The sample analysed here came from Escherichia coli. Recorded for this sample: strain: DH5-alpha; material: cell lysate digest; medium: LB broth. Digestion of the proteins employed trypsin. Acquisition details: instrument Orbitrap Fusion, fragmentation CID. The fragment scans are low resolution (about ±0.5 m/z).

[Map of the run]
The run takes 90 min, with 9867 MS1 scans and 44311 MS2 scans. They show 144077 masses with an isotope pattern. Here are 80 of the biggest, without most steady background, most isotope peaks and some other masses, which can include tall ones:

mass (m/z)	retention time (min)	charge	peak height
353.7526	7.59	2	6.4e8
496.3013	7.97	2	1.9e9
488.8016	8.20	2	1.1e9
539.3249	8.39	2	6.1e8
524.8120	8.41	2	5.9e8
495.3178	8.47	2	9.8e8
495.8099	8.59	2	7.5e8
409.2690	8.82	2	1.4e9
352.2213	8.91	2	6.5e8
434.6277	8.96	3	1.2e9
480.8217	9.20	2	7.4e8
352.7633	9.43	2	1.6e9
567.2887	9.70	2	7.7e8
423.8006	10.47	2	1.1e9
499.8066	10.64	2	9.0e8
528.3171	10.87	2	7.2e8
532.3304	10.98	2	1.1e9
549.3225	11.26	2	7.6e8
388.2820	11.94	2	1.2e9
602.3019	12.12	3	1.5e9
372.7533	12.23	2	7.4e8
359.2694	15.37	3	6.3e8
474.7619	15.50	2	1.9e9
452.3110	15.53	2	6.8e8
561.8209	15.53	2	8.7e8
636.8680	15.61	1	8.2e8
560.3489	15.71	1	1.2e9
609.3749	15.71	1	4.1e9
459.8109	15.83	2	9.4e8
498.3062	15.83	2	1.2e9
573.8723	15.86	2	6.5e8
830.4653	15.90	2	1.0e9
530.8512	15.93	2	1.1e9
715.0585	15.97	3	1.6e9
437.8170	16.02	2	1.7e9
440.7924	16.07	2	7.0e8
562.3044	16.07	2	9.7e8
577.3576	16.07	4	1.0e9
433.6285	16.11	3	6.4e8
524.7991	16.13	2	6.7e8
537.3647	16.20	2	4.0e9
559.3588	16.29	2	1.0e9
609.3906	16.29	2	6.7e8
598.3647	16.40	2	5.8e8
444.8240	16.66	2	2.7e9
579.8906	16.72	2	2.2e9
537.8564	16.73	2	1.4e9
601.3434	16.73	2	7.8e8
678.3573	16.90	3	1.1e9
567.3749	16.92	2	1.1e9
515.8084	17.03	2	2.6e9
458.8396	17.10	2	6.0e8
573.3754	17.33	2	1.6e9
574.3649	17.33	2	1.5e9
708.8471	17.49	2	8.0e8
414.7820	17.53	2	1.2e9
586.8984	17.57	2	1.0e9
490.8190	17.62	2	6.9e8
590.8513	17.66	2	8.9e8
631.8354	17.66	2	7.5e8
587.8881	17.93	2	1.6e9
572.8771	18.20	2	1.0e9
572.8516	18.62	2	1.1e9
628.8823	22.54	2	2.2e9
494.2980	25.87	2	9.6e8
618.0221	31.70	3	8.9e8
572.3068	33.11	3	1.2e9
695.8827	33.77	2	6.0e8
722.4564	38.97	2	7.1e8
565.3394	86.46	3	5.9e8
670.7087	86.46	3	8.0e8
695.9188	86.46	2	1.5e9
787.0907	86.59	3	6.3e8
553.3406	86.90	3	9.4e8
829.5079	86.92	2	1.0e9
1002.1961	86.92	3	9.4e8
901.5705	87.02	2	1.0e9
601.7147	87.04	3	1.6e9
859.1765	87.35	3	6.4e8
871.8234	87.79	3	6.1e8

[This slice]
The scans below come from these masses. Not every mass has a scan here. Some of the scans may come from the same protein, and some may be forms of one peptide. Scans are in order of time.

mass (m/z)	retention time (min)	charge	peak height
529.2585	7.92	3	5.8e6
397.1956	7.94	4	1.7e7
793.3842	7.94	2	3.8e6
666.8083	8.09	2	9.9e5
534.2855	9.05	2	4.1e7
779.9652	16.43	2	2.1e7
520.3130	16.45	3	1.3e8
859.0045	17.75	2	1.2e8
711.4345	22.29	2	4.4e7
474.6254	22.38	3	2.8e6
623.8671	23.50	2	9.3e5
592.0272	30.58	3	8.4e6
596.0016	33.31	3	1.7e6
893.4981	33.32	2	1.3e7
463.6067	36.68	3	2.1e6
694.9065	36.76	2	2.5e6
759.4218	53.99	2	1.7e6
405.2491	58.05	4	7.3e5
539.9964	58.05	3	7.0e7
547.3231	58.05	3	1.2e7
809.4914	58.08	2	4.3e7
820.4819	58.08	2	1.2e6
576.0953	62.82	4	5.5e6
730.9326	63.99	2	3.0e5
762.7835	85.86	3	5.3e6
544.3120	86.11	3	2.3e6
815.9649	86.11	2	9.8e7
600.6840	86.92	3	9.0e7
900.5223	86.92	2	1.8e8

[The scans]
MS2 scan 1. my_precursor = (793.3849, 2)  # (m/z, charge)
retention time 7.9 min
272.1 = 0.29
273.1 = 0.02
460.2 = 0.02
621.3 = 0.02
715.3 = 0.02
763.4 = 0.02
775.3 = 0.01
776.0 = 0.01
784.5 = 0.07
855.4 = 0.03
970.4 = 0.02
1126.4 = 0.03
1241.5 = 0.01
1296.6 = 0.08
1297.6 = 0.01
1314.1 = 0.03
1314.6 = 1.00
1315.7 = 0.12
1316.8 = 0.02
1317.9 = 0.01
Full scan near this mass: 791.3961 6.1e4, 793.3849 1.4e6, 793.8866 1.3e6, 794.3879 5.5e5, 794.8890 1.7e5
Best candidate: [TMT6plex]-DDERYPGHDPR (highly likely, 90%)
From: 2,3-bisphosphoglycerate-dependent phosphoglycerate mutase (gpmA, P62709)
Explained peaks:
* 272.1 = y2
* 460.2 = b2
* 784.5 = precursor-18^2
* 1126.4 = y9
* 1241.5 = y10
* 1296.6 = b9-18
* 1314.6 = b9
* 1315.7 = b9 M+1

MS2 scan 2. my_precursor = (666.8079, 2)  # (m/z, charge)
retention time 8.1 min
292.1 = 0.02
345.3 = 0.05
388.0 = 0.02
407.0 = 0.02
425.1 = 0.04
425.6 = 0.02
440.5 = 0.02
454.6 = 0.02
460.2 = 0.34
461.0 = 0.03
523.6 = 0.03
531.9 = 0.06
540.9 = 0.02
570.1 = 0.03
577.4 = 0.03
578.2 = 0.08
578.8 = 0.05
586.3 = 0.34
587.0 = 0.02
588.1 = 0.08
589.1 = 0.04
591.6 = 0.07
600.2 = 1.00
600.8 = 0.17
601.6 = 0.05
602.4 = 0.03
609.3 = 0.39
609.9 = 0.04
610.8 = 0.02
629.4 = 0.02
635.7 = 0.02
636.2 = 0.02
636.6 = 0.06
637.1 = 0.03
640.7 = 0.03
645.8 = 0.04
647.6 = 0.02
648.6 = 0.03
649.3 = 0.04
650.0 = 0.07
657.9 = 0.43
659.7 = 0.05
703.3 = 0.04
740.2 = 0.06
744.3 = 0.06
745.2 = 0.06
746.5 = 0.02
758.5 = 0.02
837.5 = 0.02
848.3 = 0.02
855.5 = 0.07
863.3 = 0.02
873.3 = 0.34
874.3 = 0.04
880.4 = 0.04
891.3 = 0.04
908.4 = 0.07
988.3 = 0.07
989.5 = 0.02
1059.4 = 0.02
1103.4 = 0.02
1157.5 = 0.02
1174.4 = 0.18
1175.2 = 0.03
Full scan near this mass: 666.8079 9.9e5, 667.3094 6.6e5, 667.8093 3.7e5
Best candidate: [TMT6plex]-DDERYPGHD (almost certain, 99%)
From: 2,3-bisphosphoglycerate-dependent phosphoglycerate mutase (gpmA, P62709)
Explained peaks:
* 345.3 = b1
* 425.1 = y4
* 460.2 = b2
* 588.1 = y5
* 600.2 = b8^2
* 657.9 = precursor-18^2
* 744.3 = y6
* 873.3 = y7
* 874.3 = y7 M+1
* 880.4 = a5
* 891.3 = b5-17
* 908.4 = b5

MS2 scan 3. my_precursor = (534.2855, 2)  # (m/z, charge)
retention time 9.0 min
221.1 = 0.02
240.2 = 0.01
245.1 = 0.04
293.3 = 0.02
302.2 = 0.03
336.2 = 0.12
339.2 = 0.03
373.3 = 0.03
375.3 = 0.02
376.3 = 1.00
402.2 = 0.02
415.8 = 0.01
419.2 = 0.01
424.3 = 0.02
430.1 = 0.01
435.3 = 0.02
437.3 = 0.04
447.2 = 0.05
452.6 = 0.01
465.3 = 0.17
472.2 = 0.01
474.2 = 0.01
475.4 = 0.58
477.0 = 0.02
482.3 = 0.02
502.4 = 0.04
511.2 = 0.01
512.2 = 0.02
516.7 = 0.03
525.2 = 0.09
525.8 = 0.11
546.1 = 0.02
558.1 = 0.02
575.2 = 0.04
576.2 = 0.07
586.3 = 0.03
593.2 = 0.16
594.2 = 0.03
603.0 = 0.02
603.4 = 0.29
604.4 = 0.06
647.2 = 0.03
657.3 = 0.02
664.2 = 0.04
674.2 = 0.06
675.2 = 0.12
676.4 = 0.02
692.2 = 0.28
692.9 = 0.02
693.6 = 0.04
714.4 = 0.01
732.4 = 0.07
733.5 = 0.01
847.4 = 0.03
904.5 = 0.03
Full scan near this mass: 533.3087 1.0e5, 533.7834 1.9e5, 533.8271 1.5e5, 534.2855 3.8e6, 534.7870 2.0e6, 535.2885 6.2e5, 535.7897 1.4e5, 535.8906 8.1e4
Best candidate: YGDEQVK[TMT6plex] (almost certain, 99%)
From: 2,3-bisphosphoglycerate-dependent phosphoglycerate mutase (gpmA, P62709)
Explained peaks:
* 336.2 = b3
* 376.3 = y1
* 447.2 = b4-18
* 465.3 = b4
* 475.4 = y2
* 525.2 = precursor-18^2
* 575.2 = b5-18
* 576.2 = b5-17
* 586.3 = y3-17
* 593.2 = b5
* 594.2 = b5 M+1
* 603.4 = y3
* 604.4 = y3 M+1
* 674.2 = b6-18
* 675.2 = b6-17
* 676.4 = b6-17 M+1
* 692.2 = b6
* 732.4 = y4
* 733.5 = y4 M+1
* 847.4 = y5
* 904.5 = y6

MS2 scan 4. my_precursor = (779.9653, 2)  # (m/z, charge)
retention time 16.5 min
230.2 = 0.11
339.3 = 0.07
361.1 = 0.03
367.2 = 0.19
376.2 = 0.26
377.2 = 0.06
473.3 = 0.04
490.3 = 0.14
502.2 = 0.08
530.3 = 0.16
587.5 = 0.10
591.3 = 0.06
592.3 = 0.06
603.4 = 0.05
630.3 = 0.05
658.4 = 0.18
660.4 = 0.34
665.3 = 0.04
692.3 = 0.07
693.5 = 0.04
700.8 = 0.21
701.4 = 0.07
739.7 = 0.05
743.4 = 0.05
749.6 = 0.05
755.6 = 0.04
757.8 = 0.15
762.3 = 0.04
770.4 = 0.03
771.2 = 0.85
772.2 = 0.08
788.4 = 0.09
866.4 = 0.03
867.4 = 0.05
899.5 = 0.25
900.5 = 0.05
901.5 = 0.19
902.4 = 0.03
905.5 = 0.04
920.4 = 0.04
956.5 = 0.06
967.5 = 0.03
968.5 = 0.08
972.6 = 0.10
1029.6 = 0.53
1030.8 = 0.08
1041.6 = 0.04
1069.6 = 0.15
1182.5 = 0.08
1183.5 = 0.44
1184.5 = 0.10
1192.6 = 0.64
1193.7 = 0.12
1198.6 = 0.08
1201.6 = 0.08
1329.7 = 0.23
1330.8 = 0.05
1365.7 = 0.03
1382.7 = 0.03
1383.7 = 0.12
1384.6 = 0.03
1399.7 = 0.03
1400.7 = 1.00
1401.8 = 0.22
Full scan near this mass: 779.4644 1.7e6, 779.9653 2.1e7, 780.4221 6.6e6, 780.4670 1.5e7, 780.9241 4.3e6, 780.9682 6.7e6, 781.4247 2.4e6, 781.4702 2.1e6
Best candidate: [TMT6plex]-HYGALQGLNK[TMT6plex] (almost certain, 99%)
From: 2,3-bisphosphoglycerate-dependent phosphoglycerate mutase (gpmA, P62709)
Explained peaks:
* 339.3 = a1
* 367.2 = b1
* 376.2 = y1
* 377.2 = y1 M+1
* 473.3 = y2-17
* 490.3 = y2
* 502.2 = a2
* 530.3 = b2
* 592.3 = b9^2
* 603.4 = y3
* 630.3 = a4
* 658.4 = b4
* 660.4 = y4
* 743.4 = a5
* 770.4 = y5-18
* 771.2 = precursor-18^2
* 788.4 = y5
* 899.5 = b6
* 900.5 = b6 M+1
* 901.5 = y6
* 902.4 = y6 M+1
* 956.5 = b7
* 972.6 = y7
* 1029.6 = y8
* 1030.8 = y8 M+1
* 1041.6 = a8
* 1069.6 = b8
* 1183.5 = b9
* 1184.5 = b9 M+1
* 1192.6 = y9
* 1193.7 = y9 M+1

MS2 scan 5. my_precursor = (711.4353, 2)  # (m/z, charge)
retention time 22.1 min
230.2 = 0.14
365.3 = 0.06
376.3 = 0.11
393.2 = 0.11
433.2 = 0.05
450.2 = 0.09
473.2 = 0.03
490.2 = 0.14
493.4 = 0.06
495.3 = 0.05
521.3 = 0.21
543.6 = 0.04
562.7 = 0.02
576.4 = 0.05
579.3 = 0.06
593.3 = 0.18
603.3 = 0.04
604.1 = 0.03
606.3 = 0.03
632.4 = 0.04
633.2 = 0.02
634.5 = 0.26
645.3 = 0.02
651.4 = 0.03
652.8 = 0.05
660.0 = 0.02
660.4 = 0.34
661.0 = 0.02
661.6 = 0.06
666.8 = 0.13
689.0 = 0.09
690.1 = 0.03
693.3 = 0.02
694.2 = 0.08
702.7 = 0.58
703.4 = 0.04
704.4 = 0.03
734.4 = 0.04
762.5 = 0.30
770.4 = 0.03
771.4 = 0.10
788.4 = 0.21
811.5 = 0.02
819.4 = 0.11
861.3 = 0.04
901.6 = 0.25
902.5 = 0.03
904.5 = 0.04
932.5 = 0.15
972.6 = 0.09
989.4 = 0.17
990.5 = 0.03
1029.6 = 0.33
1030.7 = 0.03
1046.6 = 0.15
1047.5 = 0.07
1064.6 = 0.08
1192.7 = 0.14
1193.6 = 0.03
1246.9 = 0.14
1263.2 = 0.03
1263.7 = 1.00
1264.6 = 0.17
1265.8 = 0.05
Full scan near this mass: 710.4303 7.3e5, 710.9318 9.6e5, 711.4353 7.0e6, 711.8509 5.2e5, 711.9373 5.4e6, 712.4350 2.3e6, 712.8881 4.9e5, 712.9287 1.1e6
Relative to scan 4, this peptide measures about 137.06 Da lighter. The peaks in common include that scan's y1, y2, y3, y4, y5, y6, y7 and y8. Moved by the same mass: scan 4's b2 to 393.2 (b1 here), b4 to 521.3 (b3 here), b6 to 762.5 (b5 here), b7 to 819.4 (b6 here), b8 to 932.5 (b7 here).
Best candidate: [TMT6plex]-YGALQGLNK[TMT6plex] (almost certain, 99%)
From: 2,3-bisphosphoglycerate-dependent phosphoglycerate mutase (gpmA, P62709)
Explained peaks:
* 365.3 = a1
* 376.3 = y1
* 393.2 = b1
* 433.2 = b2-17
* 450.2 = b2
* 473.2 = y2-17
* 490.2 = y2
* 493.4 = a3
* 521.3 = b3
* 603.3 = y3
* 660.4 = y4
* 702.7 = precursor-18^2
* 734.4 = a5
* 762.5 = b5
* 770.4 = y5-18
* 771.4 = y5-17
* 788.4 = y5
* 819.4 = b6
* 901.6 = y6
* 902.5 = y6 M+1
* 932.5 = b7
* 972.6 = y7
* 1029.6 = y8
* 1030.7 = y8 M+1
* 1046.6 = b8
* 1047.5 = b8 M+1

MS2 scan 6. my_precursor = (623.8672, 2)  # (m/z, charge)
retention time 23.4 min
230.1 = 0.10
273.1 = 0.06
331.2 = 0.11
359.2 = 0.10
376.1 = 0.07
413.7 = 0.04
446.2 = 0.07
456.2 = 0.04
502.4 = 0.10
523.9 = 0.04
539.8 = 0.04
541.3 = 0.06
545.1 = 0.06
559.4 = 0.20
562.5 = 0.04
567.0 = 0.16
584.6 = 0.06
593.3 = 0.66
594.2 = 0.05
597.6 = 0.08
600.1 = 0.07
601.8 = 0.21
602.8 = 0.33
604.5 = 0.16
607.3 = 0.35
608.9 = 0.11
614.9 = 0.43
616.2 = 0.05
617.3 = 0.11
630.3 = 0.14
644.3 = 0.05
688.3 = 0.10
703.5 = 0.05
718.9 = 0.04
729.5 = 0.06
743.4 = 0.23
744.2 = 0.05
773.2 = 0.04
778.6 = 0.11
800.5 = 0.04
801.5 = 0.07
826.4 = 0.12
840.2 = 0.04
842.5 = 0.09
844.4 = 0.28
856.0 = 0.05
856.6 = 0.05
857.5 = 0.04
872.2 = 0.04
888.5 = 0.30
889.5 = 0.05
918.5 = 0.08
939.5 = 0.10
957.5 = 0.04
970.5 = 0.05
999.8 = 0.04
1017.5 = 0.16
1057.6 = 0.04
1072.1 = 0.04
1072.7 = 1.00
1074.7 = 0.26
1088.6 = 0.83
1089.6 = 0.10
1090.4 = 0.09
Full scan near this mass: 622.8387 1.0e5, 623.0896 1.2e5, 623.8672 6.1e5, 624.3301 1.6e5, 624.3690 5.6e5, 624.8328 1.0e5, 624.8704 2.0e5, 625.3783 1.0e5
Best candidate: [TMT6plex]-ESLALTIDR (almost certain, 99%)
From: 2,3-bisphosphoglycerate-dependent phosphoglycerate mutase (gpmA, P62709)
Explained peaks:
* 273.1 = y2-17
* 331.2 = a1
* 359.2 = b1
* 446.2 = b2
* 541.3 = b3-18
* 559.4 = b3
* 614.9 = precursor-18^2
* 617.3 = y5
* 630.3 = b4
* 688.3 = y6
* 743.4 = b5
* 744.2 = b5 M+1
* 801.5 = y7
* 826.4 = b6-18
* 844.4 = b6
* 888.5 = y8
* 889.5 = y8 M+1
* 939.5 = b7-18
* 957.5 = b7
* 1072.7 = b8

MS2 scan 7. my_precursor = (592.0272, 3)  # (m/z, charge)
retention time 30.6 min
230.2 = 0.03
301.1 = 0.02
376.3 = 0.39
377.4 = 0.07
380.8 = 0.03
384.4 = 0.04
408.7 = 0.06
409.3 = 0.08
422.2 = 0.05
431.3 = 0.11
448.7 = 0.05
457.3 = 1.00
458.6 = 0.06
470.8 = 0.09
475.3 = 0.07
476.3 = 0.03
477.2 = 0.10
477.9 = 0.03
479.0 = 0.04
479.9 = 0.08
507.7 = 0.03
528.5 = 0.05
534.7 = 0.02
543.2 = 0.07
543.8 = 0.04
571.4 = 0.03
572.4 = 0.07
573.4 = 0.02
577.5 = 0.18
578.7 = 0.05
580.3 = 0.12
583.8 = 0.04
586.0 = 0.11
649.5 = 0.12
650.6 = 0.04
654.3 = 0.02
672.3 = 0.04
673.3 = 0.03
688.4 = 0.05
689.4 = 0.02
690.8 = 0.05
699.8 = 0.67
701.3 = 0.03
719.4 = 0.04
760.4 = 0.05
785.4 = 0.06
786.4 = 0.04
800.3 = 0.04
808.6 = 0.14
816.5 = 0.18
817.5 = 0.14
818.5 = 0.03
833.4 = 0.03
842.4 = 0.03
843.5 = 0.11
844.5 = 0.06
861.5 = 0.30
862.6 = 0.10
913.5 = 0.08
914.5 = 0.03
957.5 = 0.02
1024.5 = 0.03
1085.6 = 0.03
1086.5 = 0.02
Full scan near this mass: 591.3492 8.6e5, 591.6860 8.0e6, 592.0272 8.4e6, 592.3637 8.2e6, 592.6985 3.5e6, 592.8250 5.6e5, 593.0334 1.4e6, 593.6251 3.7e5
Best candidate: [TMT6plex]-RGFAVTPPELTK[TMT6plex] (highly likely, 95%)
From: 2,3-bisphosphoglycerate-dependent phosphoglycerate mutase (gpmA, P62709)
Explained peaks:
* 376.3 = y1
* 377.4 = y1 M+1
* 431.3 = b6^2
* 457.3 = y6^2
* 470.8 = b7-18^2
* 477.2 = y2
* 479.9 = b7^2
* 586.0 = precursor-18^3
* 649.5 = b10^2
* 699.8 = b11^2
* 719.4 = y4
* 760.4 = b5
* 816.5 = y5
* 843.5 = b6-18
* 861.5 = b6
* 862.6 = b6 M+1
* 913.5 = y6
* 914.5 = y6 M+1

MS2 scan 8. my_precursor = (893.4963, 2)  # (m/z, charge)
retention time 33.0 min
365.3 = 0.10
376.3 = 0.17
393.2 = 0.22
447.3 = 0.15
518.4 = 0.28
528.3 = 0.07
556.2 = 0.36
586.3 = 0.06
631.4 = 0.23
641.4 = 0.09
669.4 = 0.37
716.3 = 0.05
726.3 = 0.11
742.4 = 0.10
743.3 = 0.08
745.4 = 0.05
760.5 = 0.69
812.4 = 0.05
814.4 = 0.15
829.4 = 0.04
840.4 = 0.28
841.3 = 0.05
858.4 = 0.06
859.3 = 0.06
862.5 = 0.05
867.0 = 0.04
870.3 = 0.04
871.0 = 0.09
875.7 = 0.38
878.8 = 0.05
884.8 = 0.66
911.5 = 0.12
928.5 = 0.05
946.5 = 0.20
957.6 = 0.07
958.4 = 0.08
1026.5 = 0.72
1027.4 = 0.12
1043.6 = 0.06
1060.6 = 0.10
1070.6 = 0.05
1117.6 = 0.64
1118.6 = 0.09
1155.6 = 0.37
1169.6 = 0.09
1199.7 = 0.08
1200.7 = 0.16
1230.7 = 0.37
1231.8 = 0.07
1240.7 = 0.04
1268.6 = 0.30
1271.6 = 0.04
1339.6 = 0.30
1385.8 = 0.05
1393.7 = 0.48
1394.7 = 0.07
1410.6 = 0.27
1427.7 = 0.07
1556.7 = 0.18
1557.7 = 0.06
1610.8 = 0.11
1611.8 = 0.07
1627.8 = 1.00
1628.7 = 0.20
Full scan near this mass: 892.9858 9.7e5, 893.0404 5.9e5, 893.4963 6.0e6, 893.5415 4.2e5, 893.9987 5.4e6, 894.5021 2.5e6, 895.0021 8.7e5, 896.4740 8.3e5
Best candidate: [TMT6plex]-YYLGNADEIAAK[TMT6plex] (almost certain, 99%)
From: 2,3-bisphosphoglycerate-dependent phosphoglycerate mutase (gpmA, P62709)
Explained peaks:
* 365.3 = a1
* 376.3 = y1
* 393.2 = b1
* 447.3 = y2
* 518.4 = y3
* 528.3 = a2
* 556.2 = b2
* 631.4 = y4
* 641.4 = a3
* 669.4 = b3
* 726.3 = b4
* 742.4 = y5-18
* 760.5 = y5
* 812.4 = a5
* 840.4 = b5
* 841.3 = b5 M+1
* 858.4 = y6-17
* 875.7 = y6
* 884.8 = precursor-18^2
* 911.5 = b6
* 928.5 = y7-18
* 946.5 = y7
* 1026.5 = b7
* 1027.4 = b7 M+1
* 1043.6 = y8-17
* 1060.6 = y8
* 1117.6 = y9
* 1118.6 = y9 M+1
* 1155.6 = b8
* 1230.7 = y10
* 1231.8 = y10 M+1
* 1240.7 = a9
* 1268.6 = b9
* 1339.6 = b10
* 1393.7 = y11
* 1394.7 = y11 M+1
* 1410.6 = b11

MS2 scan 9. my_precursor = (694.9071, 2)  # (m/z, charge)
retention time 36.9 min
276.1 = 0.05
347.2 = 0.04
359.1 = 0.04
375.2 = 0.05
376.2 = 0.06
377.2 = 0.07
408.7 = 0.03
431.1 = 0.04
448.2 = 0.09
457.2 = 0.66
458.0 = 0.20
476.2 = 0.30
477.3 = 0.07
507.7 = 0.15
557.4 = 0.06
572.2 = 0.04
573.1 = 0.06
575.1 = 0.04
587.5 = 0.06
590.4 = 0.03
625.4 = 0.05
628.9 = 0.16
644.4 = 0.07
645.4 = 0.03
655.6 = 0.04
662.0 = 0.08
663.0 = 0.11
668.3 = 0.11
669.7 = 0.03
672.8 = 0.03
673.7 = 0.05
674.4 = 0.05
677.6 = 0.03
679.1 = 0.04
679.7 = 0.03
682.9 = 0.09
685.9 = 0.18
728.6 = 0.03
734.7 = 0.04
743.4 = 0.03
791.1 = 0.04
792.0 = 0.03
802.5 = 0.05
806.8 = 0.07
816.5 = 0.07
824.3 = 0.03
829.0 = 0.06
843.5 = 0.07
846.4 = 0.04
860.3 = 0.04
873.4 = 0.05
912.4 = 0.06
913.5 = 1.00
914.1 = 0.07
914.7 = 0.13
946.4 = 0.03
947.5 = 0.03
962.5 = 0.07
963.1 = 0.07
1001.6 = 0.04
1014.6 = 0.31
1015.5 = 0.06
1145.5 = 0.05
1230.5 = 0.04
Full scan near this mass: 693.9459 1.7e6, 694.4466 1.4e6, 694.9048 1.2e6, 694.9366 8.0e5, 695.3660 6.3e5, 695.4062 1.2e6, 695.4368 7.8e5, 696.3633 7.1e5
Against scan 7, the neutral mass is about 385.26 Da lighter. Recurring here: that scan's y1, y2, y5, y6 and y6^2. Moved by the same mass: scan 7's b5 to 375.2 (b4 here), b6 to 476.2 (b5 here).
Best candidate: GFAVTPPELTK[TMT6plex] (almost certain, 99%)
From: 2,3-bisphosphoglycerate-dependent phosphoglycerate mutase (gpmA, P62709)
Explained peaks:
* 276.1 = b3
* 347.2 = a4
* 359.1 = y1-17
* 375.2 = b4
* 376.2 = y1
* 408.7 = y5^2
* 448.2 = a5 or y6-18^2
* 457.2 = y6^2
* 476.2 = b5
* 477.3 = y2
* 507.7 = y7^2
* 557.4 = y8^2
* 590.4 = y3
* 685.9 = precursor-18^2
* 816.5 = y5
* 912.4 = b9
* 913.5 = y6
* 1014.6 = y7
* 1015.5 = y7 M+1

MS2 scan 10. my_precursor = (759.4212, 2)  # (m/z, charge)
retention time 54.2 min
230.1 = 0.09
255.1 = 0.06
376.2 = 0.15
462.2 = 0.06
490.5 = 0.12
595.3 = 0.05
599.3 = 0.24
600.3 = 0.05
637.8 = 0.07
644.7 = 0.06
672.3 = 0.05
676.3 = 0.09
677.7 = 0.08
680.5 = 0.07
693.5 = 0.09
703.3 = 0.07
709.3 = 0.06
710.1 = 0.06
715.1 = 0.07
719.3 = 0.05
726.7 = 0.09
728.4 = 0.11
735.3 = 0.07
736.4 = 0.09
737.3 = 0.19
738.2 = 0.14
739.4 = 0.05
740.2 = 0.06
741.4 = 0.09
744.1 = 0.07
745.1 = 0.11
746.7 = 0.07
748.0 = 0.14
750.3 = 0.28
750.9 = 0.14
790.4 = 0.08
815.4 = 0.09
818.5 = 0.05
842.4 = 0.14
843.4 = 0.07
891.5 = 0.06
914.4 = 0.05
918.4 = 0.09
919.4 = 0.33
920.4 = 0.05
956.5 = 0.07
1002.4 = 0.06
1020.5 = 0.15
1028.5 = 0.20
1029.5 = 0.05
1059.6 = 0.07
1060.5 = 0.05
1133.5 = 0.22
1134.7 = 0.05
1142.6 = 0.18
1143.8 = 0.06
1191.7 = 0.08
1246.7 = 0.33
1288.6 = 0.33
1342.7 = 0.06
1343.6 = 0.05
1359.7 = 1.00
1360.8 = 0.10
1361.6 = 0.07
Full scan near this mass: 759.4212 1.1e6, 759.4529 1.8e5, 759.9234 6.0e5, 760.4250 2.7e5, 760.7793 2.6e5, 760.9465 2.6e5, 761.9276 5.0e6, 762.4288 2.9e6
Best candidate: [TMT6plex]-PYWNETILPR (almost certain, 99%)
From: 2,3-bisphosphoglycerate-dependent phosphoglycerate mutase (gpmA, P62709)
Explained peaks:
* 255.1 = y2-17
* 462.2 = a2
* 599.3 = y5
* 600.3 = y5 M+1
* 676.3 = b3
* 728.4 = y6
* 750.3 = precursor-18^2
* 790.4 = b4
* 842.4 = y7
* 843.4 = y7 M+1
* 891.5 = a5
* 919.4 = b5
* 920.4 = b5 M+1
* 1002.4 = b6-18
* 1020.5 = b6
* 1028.5 = y8
* 1029.5 = y8 M+1
* 1133.5 = b7
* 1191.7 = y9
* 1246.7 = b8

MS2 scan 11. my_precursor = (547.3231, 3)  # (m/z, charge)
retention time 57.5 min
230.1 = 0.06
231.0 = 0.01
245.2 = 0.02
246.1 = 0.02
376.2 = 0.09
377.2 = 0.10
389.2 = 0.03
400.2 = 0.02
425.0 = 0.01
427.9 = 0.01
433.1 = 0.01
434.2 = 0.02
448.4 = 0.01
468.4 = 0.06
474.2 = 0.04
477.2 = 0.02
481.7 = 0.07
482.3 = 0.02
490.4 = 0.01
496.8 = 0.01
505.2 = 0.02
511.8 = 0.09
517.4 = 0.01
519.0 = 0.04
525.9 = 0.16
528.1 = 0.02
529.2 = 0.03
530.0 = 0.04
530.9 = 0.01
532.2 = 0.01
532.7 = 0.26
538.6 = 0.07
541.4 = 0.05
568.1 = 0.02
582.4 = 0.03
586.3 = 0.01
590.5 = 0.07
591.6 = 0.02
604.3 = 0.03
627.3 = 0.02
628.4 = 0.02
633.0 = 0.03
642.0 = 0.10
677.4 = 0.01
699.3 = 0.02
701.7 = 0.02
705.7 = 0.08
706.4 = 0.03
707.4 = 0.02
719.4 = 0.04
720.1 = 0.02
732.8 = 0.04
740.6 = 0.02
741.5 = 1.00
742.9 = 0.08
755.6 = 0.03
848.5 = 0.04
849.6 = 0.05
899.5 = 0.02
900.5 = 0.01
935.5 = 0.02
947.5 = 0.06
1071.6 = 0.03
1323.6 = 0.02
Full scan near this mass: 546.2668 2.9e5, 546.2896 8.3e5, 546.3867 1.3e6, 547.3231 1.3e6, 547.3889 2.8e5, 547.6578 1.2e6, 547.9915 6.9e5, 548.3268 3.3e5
Against scan 7, the neutral mass is about 134.11 Da lighter. The peaks in common include that scan's y1. Moved by the same mass, divided by the ion's charge: scan 7's b10^2 to 582.4 (b9^2 here), b11^2 to 633.0 (b10^2 here).
Best candidate: [TMT6plex]-GFAVTPPELTK[TMT6plex] plus a sodium ion in place of a proton (+21.982 Da), site not determined (highly likely, 90%)
From: 2,3-bisphosphoglycerate-dependent phosphoglycerate mutase (gpmA, P62709)
Explained peaks:
* 376.2 = y1
* 468.4 = y6^2
* 505.2 = b3
* 519.0 = y7^2
* 525.9 = b8^2
* 582.4 = b9^2
* 590.5 = y3
* 591.6 = y3 M+1
* 633.0 = b10^2
* 705.7 = b5
* 741.5 = y4
* 899.5 = b7
* 900.5 = b7 M+1
* 935.5 = y6

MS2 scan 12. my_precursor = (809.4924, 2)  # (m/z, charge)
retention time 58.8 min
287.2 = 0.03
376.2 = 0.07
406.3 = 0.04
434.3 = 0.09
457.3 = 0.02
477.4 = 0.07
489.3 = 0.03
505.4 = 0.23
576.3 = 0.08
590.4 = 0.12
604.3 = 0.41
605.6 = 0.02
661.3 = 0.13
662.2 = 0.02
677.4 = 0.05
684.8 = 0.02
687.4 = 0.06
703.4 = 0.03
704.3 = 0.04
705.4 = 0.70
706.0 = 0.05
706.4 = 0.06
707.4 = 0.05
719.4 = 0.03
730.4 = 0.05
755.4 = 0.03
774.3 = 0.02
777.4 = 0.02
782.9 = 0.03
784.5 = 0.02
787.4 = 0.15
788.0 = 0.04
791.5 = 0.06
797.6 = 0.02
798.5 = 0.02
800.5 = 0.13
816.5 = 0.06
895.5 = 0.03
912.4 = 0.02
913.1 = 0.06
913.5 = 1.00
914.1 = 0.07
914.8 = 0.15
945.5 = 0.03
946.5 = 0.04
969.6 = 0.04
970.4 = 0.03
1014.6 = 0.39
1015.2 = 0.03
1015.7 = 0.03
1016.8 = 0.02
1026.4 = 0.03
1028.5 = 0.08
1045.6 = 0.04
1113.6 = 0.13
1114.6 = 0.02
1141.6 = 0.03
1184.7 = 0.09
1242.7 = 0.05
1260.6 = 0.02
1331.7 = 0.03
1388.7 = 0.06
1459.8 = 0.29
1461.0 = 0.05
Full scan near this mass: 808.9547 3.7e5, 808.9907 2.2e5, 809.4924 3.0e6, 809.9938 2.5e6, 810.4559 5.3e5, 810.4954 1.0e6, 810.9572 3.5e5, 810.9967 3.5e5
Relative to scan 9, this peptide measures about 229.17 Da heavier. Shared peaks include scan 9's y1, y3, y5, y6 and y7. Moved by the same mass: scan 9's b3 to 505.4, b4 to 604.3, b5 to 705.4, b9 to 1141.6.
Best candidate: [TMT6plex]-GFAVTPPELTK[TMT6plex] (almost certain, 99%)
From: 2,3-bisphosphoglycerate-dependent phosphoglycerate mutase (gpmA, P62709)
Explained peaks:
* 287.2 = b1
* 376.2 = y1
* 406.3 = a2
* 434.3 = b2
* 505.4 = b3
* 576.3 = a4
* 590.4 = y3
* 604.3 = b4
* 677.4 = a5
* 687.4 = b5-18
* 705.4 = b5
* 719.4 = y4
* 784.5 = b6-18
* 798.5 = y5-18
* 800.5 = precursor-18^2
* 816.5 = y5
* 895.5 = y6-18
* 913.5 = y6
* 1014.6 = y7
* 1028.5 = b8
* 1113.6 = y8
* 1114.6 = y8 M+1
* 1141.6 = b9
* 1184.7 = y9
* 1242.7 = b10
* 1331.7 = y10

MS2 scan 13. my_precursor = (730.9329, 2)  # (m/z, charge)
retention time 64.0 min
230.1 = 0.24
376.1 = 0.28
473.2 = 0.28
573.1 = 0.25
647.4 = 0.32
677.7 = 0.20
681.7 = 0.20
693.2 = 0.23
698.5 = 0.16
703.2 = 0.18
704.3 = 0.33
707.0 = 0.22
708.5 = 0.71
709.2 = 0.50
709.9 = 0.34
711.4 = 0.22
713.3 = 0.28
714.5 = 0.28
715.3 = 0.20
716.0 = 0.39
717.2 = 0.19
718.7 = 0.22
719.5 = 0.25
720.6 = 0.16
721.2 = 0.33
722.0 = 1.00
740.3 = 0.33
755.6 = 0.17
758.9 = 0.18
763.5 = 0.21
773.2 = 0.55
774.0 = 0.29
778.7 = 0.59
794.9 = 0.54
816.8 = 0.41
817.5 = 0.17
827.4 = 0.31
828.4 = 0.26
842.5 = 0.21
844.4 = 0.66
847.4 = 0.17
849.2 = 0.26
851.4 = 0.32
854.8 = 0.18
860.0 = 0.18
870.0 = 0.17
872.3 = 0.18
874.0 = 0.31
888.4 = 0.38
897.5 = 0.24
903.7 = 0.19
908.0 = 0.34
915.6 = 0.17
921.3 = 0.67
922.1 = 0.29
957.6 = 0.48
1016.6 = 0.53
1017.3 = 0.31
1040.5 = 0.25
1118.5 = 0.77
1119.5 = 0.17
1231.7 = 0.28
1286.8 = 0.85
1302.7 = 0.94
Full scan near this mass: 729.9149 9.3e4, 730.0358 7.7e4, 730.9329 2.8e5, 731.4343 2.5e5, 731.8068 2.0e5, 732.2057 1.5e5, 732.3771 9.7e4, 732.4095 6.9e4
Against scan 6, this peptide measures about 214.13 Da heavier. Recurring here: that scan's y8. Shifted by that mass: scan 6's b1 to 573.1 (b3 here), b3 to 773.2 (b5 here), b4 to 844.4 (b6 here), b5 to 957.6 (b7 here), b8 to 1286.8 (b10 here).
Best candidate: [TMT6plex]-LTESLALTIDR (almost certain, 99%)
From: 2,3-bisphosphoglycerate-dependent phosphoglycerate mutase (gpmA, P62709)
Explained peaks:
* 573.1 = b3
* 722.0 = precursor-18^2
* 773.2 = b5
* 844.4 = b6
* 888.4 = y8
* 957.6 = b7
* 1017.3 = y9
* 1040.5 = b8-18
* 1118.5 = y10
* 1119.5 = y10 M+1
* 1286.8 = b10

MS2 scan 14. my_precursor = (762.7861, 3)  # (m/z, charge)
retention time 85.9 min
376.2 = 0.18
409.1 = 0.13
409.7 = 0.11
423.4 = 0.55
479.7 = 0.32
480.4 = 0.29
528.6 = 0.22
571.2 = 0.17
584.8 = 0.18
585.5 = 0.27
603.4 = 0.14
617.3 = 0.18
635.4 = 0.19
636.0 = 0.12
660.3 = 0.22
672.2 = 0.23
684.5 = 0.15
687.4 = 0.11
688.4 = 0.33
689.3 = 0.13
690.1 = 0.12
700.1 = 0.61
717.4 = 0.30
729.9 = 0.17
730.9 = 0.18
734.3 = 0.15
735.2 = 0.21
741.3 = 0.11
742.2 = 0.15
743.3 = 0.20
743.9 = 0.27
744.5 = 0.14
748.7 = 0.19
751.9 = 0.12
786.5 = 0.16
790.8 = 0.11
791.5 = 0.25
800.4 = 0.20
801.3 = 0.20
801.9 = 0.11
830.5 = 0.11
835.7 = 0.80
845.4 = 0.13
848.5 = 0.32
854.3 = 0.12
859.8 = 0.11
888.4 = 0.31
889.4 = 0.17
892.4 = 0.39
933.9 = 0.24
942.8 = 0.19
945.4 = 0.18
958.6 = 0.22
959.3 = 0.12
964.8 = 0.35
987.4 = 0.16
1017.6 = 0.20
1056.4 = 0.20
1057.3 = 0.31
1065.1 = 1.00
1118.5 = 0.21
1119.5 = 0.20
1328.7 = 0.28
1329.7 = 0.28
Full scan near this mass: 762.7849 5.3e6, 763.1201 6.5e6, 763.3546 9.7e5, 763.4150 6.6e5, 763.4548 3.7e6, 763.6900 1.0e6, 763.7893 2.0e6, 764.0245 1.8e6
Compared with scan 13, the neutral mass is about 825.49 Da heavier. The peaks in common include scan 13's y8, y9 and y10.
Best candidate: [TMT6plex]-EK[TMT6plex]ELPLTESLALTIDR (almost certain, 99%)
From: 2,3-bisphosphoglycerate-dependent phosphoglycerate mutase (gpmA, P62709)
Explained peaks:
* 423.4 = b3^2
* 479.7 = b4^2
* 528.6 = b5^2
* 617.3 = y5
* 635.4 = b7^2
* 688.4 = y6
* 689.3 = y6 M+1
* 700.1 = b8^2
* 743.9 = b9^2
* 835.7 = b11^2
* 845.4 = b3
* 888.4 = y8
* 889.4 = y8 M+1
* 892.4 = b12^2
* 942.8 = b13^2
* 958.6 = b4
* 964.8 = y15^2
* 1017.6 = y9
* 1118.5 = y10
* 1328.7 = y12
* 1329.7 = y12 M+1

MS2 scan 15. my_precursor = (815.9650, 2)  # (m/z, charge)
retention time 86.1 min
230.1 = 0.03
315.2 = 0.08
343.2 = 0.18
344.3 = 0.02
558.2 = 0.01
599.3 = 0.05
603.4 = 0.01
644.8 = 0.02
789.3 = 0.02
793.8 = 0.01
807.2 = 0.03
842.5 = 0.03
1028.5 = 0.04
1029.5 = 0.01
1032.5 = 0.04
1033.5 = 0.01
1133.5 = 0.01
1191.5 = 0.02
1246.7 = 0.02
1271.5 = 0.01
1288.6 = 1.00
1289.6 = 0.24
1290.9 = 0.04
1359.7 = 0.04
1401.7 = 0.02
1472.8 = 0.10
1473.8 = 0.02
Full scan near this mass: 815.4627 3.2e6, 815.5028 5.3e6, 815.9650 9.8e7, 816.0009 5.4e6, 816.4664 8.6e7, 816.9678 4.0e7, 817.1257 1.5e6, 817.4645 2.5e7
Relative to scan 10, this peptide measures about 113.09 Da heavier. The peaks in common include that scan's y5, y7, y8 and y9. Moved by the same mass: that scan's b5 to 1032.5 (b6 here), b6 to 1133.5 (b7 here), b7 to 1246.7 (b8 here), b8 to 1359.7 (b9 here).
Best candidate: [TMT6plex]-IPYWNETILPR (almost certain, 99%)
From: 2,3-bisphosphoglycerate-dependent phosphoglycerate mutase (gpmA, P62709)
Explained peaks:
* 315.2 = a1
* 343.2 = b1
* 599.3 = y5
* 603.4 = b3
* 807.2 = precursor-18^2
* 842.5 = y7
* 1028.5 = y8
* 1029.5 = y8 M+1
* 1032.5 = b6
* 1033.5 = b6 M+1
* 1133.5 = b7
* 1191.5 = y9
* 1246.7 = b8
* 1288.6 = y10
* 1289.6 = y10 M+1
* 1359.7 = b9

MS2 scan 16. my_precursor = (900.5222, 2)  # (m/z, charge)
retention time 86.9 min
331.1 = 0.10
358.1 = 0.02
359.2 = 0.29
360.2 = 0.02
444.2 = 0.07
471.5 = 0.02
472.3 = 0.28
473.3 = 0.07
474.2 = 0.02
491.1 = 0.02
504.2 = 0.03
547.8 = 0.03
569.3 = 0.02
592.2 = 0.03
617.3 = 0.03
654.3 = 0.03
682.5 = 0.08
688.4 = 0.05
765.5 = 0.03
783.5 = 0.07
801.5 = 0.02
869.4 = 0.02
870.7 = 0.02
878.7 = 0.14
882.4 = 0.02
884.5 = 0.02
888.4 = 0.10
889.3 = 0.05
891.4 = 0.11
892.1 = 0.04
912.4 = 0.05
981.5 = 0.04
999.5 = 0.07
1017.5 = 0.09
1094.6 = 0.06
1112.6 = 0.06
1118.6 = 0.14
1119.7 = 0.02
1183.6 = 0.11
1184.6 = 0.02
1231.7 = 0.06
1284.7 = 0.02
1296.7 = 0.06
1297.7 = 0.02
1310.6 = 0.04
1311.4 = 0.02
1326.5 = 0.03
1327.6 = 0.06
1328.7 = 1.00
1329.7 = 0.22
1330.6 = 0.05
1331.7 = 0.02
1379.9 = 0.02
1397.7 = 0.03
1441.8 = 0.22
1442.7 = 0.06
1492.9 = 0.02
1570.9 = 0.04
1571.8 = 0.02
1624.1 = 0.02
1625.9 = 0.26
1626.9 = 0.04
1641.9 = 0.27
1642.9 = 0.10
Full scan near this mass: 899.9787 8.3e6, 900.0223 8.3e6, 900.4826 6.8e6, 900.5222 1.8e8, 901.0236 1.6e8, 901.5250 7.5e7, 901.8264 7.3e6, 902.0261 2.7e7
Relative to scan 13, the neutral mass is about 339.18 Da heavier. Recurring here: that scan's y8, y9 and y10. Shifted by that mass: scan 13's b3 to 912.4 (b6 here), b5 to 1112.6 (b8 here), b6 to 1183.6 (b9 here), b7 to 1296.7 (b10 here), b10 to 1625.9 (b13 here).
Best candidate: [TMT6plex]-ELPLTESLALTIDR (almost certain, 99%)
From: 2,3-bisphosphoglycerate-dependent phosphoglycerate mutase (gpmA, P62709)
Explained peaks:
* 331.1 = a1
* 359.2 = b1
* 360.2 = b1 M+1
* 444.2 = a2
* 472.3 = b2
* 473.3 = b2 M+1
* 504.2 = y4
* 569.3 = b3
* 617.3 = y5
* 654.3 = a4
* 682.5 = b4
* 688.4 = y6
* 765.5 = b5-18
* 801.5 = y7
* 884.5 = a6
* 888.4 = y8
* 889.3 = y8 M+1
* 891.4 = precursor-18^2
* 912.4 = b6
* 981.5 = b7-18
* 1017.5 = y9
* 1094.6 = b8-18
* 1112.6 = b8
* 1118.6 = y10
* 1119.7 = y10 M+1
* 1183.6 = b9
* 1184.6 = b9 M+1
* 1231.7 = y11
* 1296.7 = b10
* 1297.7 = b10 M+1
* 1328.7 = y12
* 1329.7 = y12 M+1
* 1397.7 = b11
* 1441.8 = y13
* 1442.7 = y13 M+1
* 1492.9 = b12-18
* 1625.9 = b13
* 1626.9 = b13 M+1

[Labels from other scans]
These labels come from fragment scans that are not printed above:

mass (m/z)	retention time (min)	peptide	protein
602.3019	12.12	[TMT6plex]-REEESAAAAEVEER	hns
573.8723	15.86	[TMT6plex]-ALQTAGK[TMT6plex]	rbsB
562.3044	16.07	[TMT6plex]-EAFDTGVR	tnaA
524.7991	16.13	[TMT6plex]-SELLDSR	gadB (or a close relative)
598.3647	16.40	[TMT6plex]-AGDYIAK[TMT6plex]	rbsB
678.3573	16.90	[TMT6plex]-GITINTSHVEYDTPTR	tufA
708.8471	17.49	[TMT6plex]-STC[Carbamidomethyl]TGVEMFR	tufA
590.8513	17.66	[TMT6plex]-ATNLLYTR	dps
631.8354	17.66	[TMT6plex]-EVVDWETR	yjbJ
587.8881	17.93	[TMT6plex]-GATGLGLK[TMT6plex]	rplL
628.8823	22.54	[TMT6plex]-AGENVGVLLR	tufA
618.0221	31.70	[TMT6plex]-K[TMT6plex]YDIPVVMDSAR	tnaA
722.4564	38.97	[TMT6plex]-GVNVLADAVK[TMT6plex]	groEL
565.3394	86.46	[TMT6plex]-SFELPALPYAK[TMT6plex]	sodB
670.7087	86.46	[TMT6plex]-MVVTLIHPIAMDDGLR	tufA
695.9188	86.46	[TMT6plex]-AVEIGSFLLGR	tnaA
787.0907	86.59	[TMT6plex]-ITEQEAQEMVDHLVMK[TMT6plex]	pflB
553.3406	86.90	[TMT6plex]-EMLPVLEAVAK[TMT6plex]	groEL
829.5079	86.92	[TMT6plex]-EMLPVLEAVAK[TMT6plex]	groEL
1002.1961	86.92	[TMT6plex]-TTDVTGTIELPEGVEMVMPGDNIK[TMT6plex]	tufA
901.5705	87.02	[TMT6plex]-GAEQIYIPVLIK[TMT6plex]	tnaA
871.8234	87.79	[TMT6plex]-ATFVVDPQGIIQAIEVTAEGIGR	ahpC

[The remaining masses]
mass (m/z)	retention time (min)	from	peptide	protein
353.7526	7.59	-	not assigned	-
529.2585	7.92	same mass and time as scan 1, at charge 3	[TMT6plex]-DDERYPGHDPR	gpmA
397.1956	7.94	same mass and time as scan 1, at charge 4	[TMT6plex]-DDERYPGHDPR	gpmA
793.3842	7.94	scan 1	[TMT6plex]-DDERYPGHDPR	gpmA
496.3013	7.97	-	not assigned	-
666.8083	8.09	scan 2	[TMT6plex]-DDERYPGHD	gpmA
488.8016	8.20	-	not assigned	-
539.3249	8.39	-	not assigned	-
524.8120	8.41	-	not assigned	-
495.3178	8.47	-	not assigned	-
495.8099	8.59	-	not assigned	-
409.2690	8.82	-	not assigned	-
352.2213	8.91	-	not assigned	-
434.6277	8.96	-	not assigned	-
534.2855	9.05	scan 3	YGDEQVK[TMT6plex]	gpmA
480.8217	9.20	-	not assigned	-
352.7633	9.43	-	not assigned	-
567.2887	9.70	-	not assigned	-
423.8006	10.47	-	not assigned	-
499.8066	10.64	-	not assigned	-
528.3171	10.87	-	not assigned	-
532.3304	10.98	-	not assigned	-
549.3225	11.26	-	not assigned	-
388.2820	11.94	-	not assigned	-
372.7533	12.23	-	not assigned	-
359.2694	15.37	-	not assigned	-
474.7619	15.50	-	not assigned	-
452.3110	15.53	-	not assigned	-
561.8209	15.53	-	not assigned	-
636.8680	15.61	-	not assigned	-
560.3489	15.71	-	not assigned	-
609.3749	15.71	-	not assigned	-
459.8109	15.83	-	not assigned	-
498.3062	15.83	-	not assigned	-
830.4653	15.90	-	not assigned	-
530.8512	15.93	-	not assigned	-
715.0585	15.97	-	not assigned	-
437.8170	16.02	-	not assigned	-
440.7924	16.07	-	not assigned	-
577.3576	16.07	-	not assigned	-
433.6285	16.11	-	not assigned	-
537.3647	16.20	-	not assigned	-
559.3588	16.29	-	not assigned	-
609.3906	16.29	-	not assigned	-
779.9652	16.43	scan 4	[TMT6plex]-HYGALQGLNK[TMT6plex]	gpmA
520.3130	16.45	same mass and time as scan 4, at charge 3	[TMT6plex]-HYGALQGLNK[TMT6plex]	gpmA
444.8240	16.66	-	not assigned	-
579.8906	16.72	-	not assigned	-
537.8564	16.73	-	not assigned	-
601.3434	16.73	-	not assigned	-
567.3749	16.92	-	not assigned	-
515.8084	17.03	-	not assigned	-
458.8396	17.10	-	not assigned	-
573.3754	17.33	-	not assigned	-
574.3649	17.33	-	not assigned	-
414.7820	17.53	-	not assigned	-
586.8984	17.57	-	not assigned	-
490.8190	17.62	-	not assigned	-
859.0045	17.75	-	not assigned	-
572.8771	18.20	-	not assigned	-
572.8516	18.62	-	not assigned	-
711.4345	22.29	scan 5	[TMT6plex]-YGALQGLNK[TMT6plex]	gpmA
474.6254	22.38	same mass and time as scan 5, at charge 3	[TMT6plex]-YGALQGLNK[TMT6plex]	gpmA
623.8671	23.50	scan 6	[TMT6plex]-ESLALTIDR	gpmA
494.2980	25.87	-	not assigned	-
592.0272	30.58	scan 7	[TMT6plex]-RGFAVTPPELTK[TMT6plex]	gpmA
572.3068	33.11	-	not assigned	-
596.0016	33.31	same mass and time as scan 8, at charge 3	[TMT6plex]-YYLGNADEIAAK[TMT6plex]	gpmA
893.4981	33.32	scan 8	[TMT6plex]-YYLGNADEIAAK[TMT6plex]	gpmA
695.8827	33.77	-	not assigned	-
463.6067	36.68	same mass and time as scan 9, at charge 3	GFAVTPPELTK[TMT6plex]	gpmA
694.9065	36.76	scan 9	GFAVTPPELTK[TMT6plex]	gpmA
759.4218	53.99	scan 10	[TMT6plex]-PYWNETILPR	gpmA
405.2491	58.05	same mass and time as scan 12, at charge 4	[TMT6plex]-GFAVTPPELTK[TMT6plex]	gpmA
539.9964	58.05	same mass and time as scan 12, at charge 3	[TMT6plex]-GFAVTPPELTK[TMT6plex]	gpmA
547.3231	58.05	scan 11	[TMT6plex]-GFAVTPPELTK[TMT6plex] and a sodium ion in place of a proton (+21.982 Da), position not fixed by the fragments	gpmA
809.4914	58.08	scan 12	[TMT6plex]-GFAVTPPELTK[TMT6plex]	gpmA
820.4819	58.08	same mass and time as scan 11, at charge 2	[TMT6plex]-GFAVTPPELTK[TMT6plex] plus a sodium ion in place of a proton (+21.982 Da), site not determined	gpmA
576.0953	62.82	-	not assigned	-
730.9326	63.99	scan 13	[TMT6plex]-LTESLALTIDR	gpmA
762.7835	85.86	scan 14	[TMT6plex]-EK[TMT6plex]ELPLTESLALTIDR	gpmA
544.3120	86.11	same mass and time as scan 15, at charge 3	[TMT6plex]-IPYWNETILPR	gpmA
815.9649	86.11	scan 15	[TMT6plex]-IPYWNETILPR	gpmA
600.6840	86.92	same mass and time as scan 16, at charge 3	[TMT6plex]-ELPLTESLALTIDR	gpmA
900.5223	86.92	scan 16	[TMT6plex]-ELPLTESLALTIDR	gpmA
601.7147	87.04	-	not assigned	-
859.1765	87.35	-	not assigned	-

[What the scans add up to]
- Scans 1, 2, 3, 4, 5, 6, 7, 8, 9, 10, 11, 12, 13, 14, 15 and 16: 14 peptides of 2,3-bisphosphoglycerate-dependent phosphoglycerate mutase (gpmA, P62709). These scans cover residues 91-100, 107-113, 117-139, 145-160, 162-172 and 228-239 of its 250 residues.